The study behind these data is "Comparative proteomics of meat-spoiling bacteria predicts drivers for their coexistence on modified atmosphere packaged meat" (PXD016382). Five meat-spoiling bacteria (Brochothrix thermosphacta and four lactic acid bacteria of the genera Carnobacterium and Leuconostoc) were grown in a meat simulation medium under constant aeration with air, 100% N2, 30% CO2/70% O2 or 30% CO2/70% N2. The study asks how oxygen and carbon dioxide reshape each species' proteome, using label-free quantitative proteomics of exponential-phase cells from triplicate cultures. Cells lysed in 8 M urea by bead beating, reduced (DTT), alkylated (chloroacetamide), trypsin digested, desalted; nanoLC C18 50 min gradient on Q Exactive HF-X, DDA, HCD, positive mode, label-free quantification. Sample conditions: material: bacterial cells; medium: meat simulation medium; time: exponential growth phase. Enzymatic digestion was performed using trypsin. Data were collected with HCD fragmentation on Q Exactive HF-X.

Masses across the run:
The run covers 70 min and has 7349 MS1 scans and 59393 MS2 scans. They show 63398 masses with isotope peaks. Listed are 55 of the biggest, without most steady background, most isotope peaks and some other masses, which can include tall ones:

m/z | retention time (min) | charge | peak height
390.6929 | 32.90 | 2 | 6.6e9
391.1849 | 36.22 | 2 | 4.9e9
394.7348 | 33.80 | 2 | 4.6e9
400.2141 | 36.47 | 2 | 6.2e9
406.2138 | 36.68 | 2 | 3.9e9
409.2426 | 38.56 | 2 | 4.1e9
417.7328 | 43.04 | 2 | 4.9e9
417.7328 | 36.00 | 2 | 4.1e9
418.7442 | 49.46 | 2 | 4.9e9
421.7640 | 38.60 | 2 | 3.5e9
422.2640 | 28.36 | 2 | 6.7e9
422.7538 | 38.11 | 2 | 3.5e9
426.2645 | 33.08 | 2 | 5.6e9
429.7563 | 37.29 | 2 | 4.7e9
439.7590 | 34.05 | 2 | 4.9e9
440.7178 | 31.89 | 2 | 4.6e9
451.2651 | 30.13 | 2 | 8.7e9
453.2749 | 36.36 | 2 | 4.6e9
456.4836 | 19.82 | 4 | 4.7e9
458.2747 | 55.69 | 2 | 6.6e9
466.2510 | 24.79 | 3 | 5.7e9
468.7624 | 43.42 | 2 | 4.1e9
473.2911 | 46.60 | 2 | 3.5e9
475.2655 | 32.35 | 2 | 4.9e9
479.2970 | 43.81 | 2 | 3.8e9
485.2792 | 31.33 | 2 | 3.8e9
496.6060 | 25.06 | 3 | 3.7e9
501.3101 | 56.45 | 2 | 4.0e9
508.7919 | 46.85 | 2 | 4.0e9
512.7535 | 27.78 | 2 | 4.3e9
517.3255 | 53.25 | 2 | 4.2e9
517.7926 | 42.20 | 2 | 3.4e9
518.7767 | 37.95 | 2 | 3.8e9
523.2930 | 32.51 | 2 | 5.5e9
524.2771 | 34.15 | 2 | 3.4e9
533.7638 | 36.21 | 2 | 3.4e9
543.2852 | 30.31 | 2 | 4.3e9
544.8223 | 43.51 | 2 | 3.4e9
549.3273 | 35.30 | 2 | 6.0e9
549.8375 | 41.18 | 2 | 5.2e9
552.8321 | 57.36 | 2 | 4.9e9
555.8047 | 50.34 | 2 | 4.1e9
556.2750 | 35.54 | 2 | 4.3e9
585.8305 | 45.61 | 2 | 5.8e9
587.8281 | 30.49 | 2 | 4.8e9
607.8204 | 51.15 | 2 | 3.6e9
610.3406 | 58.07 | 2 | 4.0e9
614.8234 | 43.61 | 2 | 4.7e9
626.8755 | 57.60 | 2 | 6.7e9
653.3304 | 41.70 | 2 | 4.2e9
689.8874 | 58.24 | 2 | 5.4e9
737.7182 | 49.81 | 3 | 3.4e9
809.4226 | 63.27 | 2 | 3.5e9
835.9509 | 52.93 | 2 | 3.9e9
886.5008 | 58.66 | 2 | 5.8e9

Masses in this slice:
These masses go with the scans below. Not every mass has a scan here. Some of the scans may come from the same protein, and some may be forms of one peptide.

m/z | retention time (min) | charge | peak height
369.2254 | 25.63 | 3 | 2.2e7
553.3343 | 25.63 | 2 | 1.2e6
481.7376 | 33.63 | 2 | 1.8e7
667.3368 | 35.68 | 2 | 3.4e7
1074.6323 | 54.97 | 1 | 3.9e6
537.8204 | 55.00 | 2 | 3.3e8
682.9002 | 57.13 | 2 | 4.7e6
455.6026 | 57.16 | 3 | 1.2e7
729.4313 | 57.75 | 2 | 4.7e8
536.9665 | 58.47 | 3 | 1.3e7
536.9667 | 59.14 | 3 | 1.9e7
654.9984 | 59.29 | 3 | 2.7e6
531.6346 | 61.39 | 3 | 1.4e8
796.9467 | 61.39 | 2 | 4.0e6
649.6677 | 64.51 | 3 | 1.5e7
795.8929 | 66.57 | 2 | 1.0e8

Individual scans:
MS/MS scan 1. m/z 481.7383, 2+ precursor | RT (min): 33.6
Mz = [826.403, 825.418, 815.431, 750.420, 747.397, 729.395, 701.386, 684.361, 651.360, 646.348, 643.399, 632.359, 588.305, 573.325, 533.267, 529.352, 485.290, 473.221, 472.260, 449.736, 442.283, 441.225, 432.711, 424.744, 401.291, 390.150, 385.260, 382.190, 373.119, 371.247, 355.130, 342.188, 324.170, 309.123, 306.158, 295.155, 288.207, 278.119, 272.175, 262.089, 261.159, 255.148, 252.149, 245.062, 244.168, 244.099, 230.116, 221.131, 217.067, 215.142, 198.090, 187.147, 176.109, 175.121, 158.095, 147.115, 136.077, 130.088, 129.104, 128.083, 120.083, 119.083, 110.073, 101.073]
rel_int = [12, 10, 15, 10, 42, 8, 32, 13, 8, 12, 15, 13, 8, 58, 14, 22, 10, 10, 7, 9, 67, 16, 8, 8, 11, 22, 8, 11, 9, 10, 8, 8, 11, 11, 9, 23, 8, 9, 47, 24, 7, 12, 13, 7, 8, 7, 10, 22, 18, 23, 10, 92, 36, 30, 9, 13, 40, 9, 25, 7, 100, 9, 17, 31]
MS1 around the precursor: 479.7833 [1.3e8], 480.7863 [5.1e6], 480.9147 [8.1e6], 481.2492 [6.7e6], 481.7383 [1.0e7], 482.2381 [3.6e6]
Peptide call: M[+15.9949]NQMGLPR (prob. 99%)
Explained peaks: y4 442.28 | y5 573.33 | y2 272.18 | y6 701.39 | Imm-Q 101.07 | y1 175.12 | b2 262.09 | b3 390.15 | y7 815.43 | y6-17 684.36 | y2-17 255.15 | b2-64 198.09 | p-17(2+) 473.22 | p-64(2+) 449.74 | y1-17 158.10 | b3-17 373.12 | y3 385.26 | b2-17 245.06

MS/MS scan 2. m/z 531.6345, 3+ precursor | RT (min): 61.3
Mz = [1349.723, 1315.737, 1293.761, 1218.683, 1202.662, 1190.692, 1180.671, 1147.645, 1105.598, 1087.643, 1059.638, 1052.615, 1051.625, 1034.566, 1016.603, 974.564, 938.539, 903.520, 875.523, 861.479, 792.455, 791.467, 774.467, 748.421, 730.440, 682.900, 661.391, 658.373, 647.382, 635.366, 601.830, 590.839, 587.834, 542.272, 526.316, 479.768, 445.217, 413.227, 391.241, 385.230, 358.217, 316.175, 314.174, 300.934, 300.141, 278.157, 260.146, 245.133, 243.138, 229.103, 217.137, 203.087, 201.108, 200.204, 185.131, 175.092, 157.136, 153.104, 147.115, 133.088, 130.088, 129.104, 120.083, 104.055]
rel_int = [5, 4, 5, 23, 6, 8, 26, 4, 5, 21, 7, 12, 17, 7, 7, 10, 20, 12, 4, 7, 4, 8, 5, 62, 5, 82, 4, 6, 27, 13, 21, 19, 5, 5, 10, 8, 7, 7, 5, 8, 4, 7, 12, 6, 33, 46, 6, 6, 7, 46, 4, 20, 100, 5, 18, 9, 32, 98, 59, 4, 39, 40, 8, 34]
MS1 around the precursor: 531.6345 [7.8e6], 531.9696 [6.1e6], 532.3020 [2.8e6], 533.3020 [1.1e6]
Peptide call: PMAIELFRPFIMK (prob. 99%)
Explained peaks: a2 201.11 | y11(2+) 682.90 | y12(2+) 748.42 | y1 147.12 | y2 278.16 | b2 229.10 | y1-18 129.10 | y1-17 130.09 | Imm-M 104.06 | b3 300.14 | AI-28 internal 157.14 | y10(2+) 647.38 | y9 1180.67 | b10(2+) 601.83 | MA internal 203.09 | y7 938.54 | y9(2+) 590.84 | AI internal 185.13 | y8 1051.63 | y5 635.37 | AIE internal 314.17 | y8(2+) 526.32 | MA-28 internal 175.09 | y6 791.47 | Imm-F 120.08 | b8(2+) 479.77 | a4 385.23 | MAIE internal 445.22 | IE internal 243.14 | b4 413.23 | MAI internal 316.18 | y2-18 260.15 | PF internal 245.13 | b10 1202.66 | b11(2+) 658.37 | y10 1293.76 | b5 542.27 | y3 391.24 | PF-28 internal 217.14 | PFI internal 358.22 | b11 1315.74

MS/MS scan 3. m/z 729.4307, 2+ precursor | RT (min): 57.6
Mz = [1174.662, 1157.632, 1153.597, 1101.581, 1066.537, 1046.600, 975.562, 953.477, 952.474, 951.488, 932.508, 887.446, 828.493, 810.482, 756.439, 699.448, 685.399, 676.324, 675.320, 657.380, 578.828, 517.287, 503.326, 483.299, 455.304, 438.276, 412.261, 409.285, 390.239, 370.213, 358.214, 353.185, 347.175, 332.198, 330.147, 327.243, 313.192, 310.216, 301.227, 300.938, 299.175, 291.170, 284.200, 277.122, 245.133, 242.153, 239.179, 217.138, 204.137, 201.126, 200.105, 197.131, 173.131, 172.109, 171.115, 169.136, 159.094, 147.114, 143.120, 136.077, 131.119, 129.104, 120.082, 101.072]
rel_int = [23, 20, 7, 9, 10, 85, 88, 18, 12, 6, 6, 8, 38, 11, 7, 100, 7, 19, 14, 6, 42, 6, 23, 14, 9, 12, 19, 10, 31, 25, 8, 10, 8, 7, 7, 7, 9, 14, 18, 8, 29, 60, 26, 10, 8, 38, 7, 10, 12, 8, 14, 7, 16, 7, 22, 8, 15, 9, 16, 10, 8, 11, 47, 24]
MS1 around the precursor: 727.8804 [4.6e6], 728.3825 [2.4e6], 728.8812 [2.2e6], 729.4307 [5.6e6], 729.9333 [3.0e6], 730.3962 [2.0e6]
Peptide call: LGIQAFEPVLVSGK (prob. 99%)
Explained peaks: y7 699.45 | y9 975.56 | y10 1046.60 | y3 291.17 | Imm-F 120.08 | y11-18(2+) 578.83 | IQ internal 242.15 | y8 828.49 | y4 390.24 | GIQ internal 299.18 | b3 284.20 | GIQA internal 370.21 | Imm-Q 101.07 | y5 503.33 | y11 1174.66 | b2 171.12 | y11-17 1157.63 | b4 412.26 | a2 143.12 | PVL internal 310.22 | QA internal 200.11 | b5 483.30 | y2 204.14 | y1-18 129.10 | y8-18 810.48 | FE internal 277.12 | PVLV internal 409.29 | a5 455.30 | IQA internal 313.19 | y1 147.11 | PV-28 internal 169.14 | QAF internal 347.18 | QA-28 internal 172.11 | PV internal 197.13

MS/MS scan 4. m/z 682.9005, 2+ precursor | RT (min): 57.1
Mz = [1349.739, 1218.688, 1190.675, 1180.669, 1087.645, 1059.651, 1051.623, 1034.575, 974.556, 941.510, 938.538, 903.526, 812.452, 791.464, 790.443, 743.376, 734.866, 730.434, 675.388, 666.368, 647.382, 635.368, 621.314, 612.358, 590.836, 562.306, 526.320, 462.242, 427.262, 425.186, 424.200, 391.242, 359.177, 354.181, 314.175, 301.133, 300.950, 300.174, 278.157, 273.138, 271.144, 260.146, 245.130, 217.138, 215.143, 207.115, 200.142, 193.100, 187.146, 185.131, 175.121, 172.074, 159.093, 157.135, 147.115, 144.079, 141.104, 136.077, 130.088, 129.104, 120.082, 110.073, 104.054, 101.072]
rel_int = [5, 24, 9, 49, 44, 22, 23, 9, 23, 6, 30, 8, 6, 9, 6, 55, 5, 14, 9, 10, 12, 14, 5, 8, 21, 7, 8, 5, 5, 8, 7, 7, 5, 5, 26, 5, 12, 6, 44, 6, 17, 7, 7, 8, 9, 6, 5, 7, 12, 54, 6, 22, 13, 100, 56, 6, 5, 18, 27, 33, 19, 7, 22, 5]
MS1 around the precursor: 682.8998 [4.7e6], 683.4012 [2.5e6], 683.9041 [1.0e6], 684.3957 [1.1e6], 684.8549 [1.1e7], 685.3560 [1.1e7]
Compared with scan 2, the neutral mass is about 228.10 Da lighter. The peaks in common include that scan's y5, y6, y7, y8, y8(2+), y9, y9(2+) and y10(2+). Shifted by that mass: scan 2's b4 to 185.13 (b2 here), b5 to 314.18 (b3 here), b10 to 974.56 (b8 here), b11 to 1087.65 (b9 here).
Peptide call: AIELFRPFIMK (prob. 99%)
Explained peaks: a2 157.14 | y1 147.12 | b2 185.13 | y9 1180.67 | y2 278.16 | b9 1087.65 | y1-18 129.10 | y7 938.54 | y1-17 130.09 | b3 314.18 | b10 1218.69 | y8 1051.62 | b8 974.56 | Imm-M 104.05 | a9 1059.65 | y9(2+) 590.84 | Imm-F 120.08 | b6 730.43 | y5 635.37 | y10(2+) 647.38 | y6 791.46 | PF-28 internal 217.14 | y8(2+) 526.32 | y3 391.24 | PF internal 245.13 | y2-18 260.15 | b4 427.26

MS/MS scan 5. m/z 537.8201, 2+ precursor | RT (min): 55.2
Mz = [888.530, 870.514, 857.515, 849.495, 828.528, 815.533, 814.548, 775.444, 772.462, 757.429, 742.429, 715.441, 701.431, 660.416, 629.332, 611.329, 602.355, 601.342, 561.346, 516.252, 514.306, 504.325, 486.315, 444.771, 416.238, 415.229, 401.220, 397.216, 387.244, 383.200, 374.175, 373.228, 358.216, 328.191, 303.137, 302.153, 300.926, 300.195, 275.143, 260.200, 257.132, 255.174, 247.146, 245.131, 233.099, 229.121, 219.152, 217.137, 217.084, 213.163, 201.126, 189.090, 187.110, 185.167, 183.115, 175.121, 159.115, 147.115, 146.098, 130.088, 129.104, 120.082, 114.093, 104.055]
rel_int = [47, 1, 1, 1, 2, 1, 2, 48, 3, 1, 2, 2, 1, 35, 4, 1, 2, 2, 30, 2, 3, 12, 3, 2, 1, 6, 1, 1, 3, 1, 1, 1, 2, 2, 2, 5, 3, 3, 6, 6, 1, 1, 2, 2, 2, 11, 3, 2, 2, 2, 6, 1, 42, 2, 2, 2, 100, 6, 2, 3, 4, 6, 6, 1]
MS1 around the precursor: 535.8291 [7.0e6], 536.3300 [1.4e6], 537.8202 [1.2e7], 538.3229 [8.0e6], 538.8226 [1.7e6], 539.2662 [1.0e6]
Peptide call: SVIDVGPFLK (prob. 99%)
Explained peaks: a2 159.12 | y7 775.44 | y8 888.53 | b2 187.11 | y6 660.42 | y5 561.35 | y4 504.33 | ID internal 229.12 | b4 415.23 | ID-28 internal 201.13 | Imm-F 120.08 | y2 260.20 | y1 147.12 | GPF internal 302.15 | y1-18 129.10 | b3 300.20 | y4-18 486.32 | y1-17 130.09 | VI-28 internal 185.17 | PF-28 internal 217.14 | PF internal 245.13 | VID internal 328.19 | y8(2+) 444.77 | PFL internal 358.22 | VI internal 213.16 | y8-18 870.51 | b4-18 397.22 | y7-18 757.43 | VGPF internal 401.22

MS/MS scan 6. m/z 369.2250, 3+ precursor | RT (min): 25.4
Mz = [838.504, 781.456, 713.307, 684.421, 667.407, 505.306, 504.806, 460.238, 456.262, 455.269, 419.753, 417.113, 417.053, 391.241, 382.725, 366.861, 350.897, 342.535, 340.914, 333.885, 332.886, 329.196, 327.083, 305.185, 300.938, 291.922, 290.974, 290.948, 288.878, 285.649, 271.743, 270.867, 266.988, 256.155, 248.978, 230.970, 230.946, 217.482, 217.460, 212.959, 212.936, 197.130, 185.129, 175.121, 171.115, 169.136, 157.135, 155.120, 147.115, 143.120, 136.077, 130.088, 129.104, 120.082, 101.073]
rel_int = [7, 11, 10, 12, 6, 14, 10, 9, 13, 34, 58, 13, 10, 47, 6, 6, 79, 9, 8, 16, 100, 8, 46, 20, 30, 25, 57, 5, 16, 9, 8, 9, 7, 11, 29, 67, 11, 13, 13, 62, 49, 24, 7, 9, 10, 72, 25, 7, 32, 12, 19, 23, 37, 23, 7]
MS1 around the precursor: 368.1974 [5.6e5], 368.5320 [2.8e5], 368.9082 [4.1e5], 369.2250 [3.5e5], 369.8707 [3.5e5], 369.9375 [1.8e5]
Peptide call: PVAGPGNRPLK (prob. 99%)
Explained peaks: a2 169.14 | y8(2+) 419.75 | y7(2+) 391.24 | y1-18 129.10 | y9(2+) 455.27 | y1 147.12 | b2 197.13 | y1-17 130.09 | y6 684.42 | y10(2+) 504.81 | y8 838.50 | y7-17(2+) 382.73

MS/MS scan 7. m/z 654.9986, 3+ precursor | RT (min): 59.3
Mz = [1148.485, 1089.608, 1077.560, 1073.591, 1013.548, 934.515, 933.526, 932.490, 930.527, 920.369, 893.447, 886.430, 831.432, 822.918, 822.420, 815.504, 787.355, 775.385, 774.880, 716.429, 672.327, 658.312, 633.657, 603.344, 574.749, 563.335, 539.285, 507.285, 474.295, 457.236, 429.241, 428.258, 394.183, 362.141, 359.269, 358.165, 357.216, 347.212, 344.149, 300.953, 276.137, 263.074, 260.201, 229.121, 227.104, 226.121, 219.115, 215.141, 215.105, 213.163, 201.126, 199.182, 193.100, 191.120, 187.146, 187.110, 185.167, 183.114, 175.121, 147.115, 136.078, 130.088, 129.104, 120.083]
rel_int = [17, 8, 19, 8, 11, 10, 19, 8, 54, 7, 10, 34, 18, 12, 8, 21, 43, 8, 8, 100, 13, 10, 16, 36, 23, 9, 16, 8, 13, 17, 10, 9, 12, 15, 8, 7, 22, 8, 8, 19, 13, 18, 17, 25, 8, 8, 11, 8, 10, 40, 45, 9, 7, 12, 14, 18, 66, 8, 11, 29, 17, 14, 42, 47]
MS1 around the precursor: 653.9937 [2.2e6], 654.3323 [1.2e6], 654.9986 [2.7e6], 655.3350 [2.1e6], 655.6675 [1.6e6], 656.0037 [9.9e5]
Peptide call: IDKADEDVM[+15.9949]DVLEDVIK (prob. 99%)
Explained peaks: y6 716.43 | VL-28 internal 185.17 | y8 930.53 | a2 201.13 | b7 787.36 | y1-18 129.10 | VL internal 213.16 | y5 603.34 | b8 886.43 | y1 147.12 | b2 229.12 | b10(2+) 574.75 | b3 357.22 | y7 815.50 | y9 1077.56 | DV-28 internal 187.11 | M[+15.9949]D internal 263.07 | y2 260.20 | b10 1148.49 | DVLE internal 457.24 | y9(2+) 539.29 | DVM[+15.9949] internal 362.14 | y1-17 130.09 | y4 474.30 | b6 672.33 | b7(2+) 394.18 | DV internal 215.11 | b4 428.26 | y3 359.27 | EDV internal 344.15 | y9-64(2+) 507.29 | LED internal 358.17

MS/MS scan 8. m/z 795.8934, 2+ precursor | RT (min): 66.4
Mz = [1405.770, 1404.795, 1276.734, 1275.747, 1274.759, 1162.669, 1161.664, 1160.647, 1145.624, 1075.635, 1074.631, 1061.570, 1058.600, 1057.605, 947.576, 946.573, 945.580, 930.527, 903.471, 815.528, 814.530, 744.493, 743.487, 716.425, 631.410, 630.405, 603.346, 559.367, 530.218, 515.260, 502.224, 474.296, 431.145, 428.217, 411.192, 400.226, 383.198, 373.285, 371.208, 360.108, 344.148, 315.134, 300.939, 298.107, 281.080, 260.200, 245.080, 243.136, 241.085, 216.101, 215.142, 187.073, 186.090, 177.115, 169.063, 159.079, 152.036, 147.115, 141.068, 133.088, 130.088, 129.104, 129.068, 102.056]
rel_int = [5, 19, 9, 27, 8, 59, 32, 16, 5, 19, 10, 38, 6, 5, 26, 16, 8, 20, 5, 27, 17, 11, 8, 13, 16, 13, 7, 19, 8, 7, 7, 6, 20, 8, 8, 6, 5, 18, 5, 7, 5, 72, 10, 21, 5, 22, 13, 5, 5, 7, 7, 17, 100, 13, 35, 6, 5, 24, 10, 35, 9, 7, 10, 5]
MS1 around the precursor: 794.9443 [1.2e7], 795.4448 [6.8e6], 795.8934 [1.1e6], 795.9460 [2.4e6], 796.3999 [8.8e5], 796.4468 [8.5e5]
Compared with scan 7, this peptide measures about 372.20 Da lighter. The peaks in common include scan 7's y1, y2, y4, y5, y6 and y8.
Peptide call: ADEDVMDVLEDVIK (prob. 99%)
Explained peaks: y9 1061.57 | b2-18 169.06 | y1 147.12 | y2 260.20 | b3-18 298.11 | y8 930.53 | b4 431.15 | b2 187.07 | y10 1160.65 | y6 716.43 | y1-17 130.09 | b5 530.22 | DED internal 360.11 | y1-18 129.10 | a5 502.22 | y5 603.35 | a2 159.08 | y4 474.30 | Imm-E 102.06 | EDV internal 344.15

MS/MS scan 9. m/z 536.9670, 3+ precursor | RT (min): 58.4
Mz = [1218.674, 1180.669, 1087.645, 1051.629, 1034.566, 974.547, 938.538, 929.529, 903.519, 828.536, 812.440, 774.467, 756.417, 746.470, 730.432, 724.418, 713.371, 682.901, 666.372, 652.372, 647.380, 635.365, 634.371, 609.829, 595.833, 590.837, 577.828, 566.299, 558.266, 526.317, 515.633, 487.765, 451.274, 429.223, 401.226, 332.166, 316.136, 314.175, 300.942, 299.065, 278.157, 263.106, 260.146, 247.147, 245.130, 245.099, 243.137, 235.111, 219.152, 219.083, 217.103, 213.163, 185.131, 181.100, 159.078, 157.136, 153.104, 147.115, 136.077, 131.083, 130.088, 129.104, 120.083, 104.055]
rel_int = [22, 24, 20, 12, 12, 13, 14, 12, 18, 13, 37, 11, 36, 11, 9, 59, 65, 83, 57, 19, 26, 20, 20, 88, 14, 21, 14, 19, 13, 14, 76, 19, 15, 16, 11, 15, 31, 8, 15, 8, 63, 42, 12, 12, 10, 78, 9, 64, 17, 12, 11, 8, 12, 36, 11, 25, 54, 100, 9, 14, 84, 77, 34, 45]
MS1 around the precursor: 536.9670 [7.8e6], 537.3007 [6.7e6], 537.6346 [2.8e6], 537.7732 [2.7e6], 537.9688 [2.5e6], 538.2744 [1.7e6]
Against scan 2, the neutral mass is about 16.00 Da heavier. Shared peaks include that scan's y5, y7, y8, y8(2+), y9, y9(2+), y10(2+) and y11(2+). Shifted by that mass, divided by the ion's charge: scan 2's b2 to 245.10, b3 to 316.14, b4 to 429.22, b5 to 558.27, b8(2+) to 487.77.
Peptide call: PM[+15.9949]AIELFRPFIMK (prob. 99%)
Explained peaks: y1 147.12 | b10(2+) 609.83 | y1-17 130.09 | y11(2+) 682.90 | b2 245.10 | y1-18 129.10 | p-64(3+) 515.63 | y2 278.16 | y12-64(2+) 724.42 | b11(2+) 666.37 | Imm-M 104.06 | b2-64 181.10 | y12(2+) 756.42 | Imm-F 120.08 | b3 316.14 | y10(2+) 647.38 | AI-28 internal 157.14 | y9 1180.67 | y9(2+) 590.84 | y5 635.37 | b8(2+) 487.77 | b4 429.22 | M[+15.9949]AI internal 332.17 | y7 938.54 | y8(2+) 526.32 | b5 558.27 | AI internal 185.13 | M[+15.9949]A internal 219.08 | y8 1051.63 | y2-18 260.15 | a4 401.23 | a2 217.10 | PF internal 245.13 | IE internal 243.14 | AIE internal 314.18

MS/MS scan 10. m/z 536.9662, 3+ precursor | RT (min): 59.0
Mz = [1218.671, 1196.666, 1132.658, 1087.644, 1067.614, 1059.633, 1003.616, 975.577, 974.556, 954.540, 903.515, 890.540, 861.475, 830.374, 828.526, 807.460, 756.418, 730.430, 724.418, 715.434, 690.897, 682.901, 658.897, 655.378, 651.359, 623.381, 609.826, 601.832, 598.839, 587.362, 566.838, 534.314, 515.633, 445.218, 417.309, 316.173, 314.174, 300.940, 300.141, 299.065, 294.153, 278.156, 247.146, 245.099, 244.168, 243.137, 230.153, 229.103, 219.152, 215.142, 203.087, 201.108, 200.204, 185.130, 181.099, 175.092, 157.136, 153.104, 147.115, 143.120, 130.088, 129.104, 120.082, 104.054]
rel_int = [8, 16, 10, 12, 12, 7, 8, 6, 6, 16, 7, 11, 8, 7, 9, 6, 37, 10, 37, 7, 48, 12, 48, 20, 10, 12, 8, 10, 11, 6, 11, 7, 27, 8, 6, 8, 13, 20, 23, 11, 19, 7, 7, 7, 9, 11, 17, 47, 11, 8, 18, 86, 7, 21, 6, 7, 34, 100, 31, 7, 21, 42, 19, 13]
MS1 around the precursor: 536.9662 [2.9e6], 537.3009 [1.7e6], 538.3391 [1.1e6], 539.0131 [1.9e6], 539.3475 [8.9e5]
Against scan 2, this peptide measures about 16.00 Da heavier. Shared peaks include that scan's b2, b3, b10(2+) and y1. Moved by the same mass: scan 2's y2 to 294.15, y5 to 651.36, y6 to 807.46, y7 to 954.54, y8 to 1067.61.
Peptide call: PMAIELFRPFIM[+15.9949]K (prob. 98%)
Explained peaks: a2 201.11 | y11-64(2+) 658.90 | y11(2+) 690.90 | b2 229.10 | y1-18 129.10 | y12-64(2+) 724.42 | y12(2+) 756.42 | AI-28 internal 157.14 | y1 147.12 | p-64(3+) 515.63 | b3 300.14 | y1-17 130.09 | AI internal 185.13 | y10(2+) 655.38 | Imm-F 120.08 | y2 294.15 | MA internal 203.09 | y2-64 230.15 | y9 1196.67 | y7 954.54 | AIE internal 314.17 | Imm-M 104.05 | y10-64(2+) 623.38 | y8 1067.61 | y9(2+) 598.84 | IE internal 243.14 | y7-64 890.54 | y9-64(2+) 566.84 | y5 651.36 | y9-64 1132.66 | b10(2+) 601.83 | IE-28 internal 215.14 | MAIE internal 445.22 | MAI internal 316.17 | y8-64 1003.62 | y8(2+) 534.31 | MA-28 internal 175.09 | y5-64 587.36 | y6 807.46

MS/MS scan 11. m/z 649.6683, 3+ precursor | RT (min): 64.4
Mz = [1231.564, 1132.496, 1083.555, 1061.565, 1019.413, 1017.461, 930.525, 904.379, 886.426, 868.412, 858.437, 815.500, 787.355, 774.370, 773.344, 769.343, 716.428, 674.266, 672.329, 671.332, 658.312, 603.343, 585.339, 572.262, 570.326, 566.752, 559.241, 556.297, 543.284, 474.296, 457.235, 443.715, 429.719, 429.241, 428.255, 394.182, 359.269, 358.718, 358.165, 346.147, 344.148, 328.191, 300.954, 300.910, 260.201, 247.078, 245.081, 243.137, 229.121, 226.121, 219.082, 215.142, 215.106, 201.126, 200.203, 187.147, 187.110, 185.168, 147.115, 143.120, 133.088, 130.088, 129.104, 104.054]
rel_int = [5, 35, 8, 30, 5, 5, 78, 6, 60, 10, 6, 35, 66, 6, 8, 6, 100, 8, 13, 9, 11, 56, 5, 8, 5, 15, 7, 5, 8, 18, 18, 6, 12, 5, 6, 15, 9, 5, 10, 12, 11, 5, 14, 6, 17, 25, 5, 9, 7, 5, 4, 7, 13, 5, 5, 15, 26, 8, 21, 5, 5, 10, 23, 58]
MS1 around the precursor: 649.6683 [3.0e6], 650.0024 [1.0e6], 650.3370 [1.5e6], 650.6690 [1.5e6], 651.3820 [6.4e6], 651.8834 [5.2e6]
Compared with scan 7, the neutral mass is about 15.99 Da lighter. Recurring here: scan 7's y1, y2, y3, y4, y5, y6, y7 and y8. Shifted by that mass, divided by the ion's charge: scan 7's b10 to 1132.50, b10(2+) to 566.75, y9 to 1061.57.
Peptide call: IDKADEDVMDVLEDVIK (prob. 99%)
Explained peaks: y6 716.43 | y8 930.53 | b7 787.36 | b8 886.43 | Imm-M 104.05 | y5 603.34 | y7 815.50 | b10 1132.50 | y9 1061.57 | DV-28 internal 187.11 | MD internal 247.08 | y1-18 129.10 | y1 147.12 | DVLE internal 457.24 | y4 474.30 | y2 260.20 | b10(2+) 566.75 | b7(2+) 394.18 | DV internal 215.11 | b6 672.33 | DVM internal 346.15 | EDV internal 344.15 | LED internal 358.17 | b8-18 868.41 | y1-17 130.09 | y3 359.27 | LE internal 243.14 | b5 543.28 | LE-28 internal 215.14 | b2 229.12 | a8 858.44 | b7-18 769.34 | b4 428.26 | b8(2+) 443.72 | DVL internal 328.19 | DE internal 245.08 | a2 201.13 | b11 1231.56 | b9 1017.46 | y6(2+) 358.72 | MD-28 internal 219.08

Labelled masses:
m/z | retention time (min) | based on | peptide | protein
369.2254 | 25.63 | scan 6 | PVAGPGNRPLK | rpoC
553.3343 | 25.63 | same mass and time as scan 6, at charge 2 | PVAGPGNRPLK | rpoC
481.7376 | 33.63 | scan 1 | M[+15.9949]NQMGLPR | rpoC
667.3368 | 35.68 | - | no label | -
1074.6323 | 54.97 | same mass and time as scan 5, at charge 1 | SVIDVGPFLK | rpoC
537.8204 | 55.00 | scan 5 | SVIDVGPFLK | rpoC
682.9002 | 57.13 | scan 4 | AIELFRPFIMK | rpoC
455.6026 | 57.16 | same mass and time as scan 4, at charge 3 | AIELFRPFIMK | rpoC
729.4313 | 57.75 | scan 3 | LGIQAFEPVLVSGK | rpoC
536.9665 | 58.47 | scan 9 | PM[+15.9949]AIELFRPFIMK | rpoC
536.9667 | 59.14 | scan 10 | PMAIELFRPFIM[+15.9949]K | rpoC
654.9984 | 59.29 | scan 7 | IDKADEDVM[+15.9949]DVLEDVIK | rpoC
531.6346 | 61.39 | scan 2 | PMAIELFRPFIMK | rpoC
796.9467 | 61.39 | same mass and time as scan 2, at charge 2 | PMAIELFRPFIMK | rpoC
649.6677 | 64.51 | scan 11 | IDKADEDVMDVLEDVIK | rpoC
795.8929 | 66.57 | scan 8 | ADEDVMDVLEDVIK | rpoC

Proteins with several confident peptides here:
- Scans 1, 2, 3, 4, 5, 6, 7, 8, 9, 10 and 11: 8 peptides of DNA-directed RNA polymerase subunit beta' (rpoC, A0A9Q3SUC4). These scans cover residues 305-315, 343-373, 391-407 and 422-435 of its 1220 residues.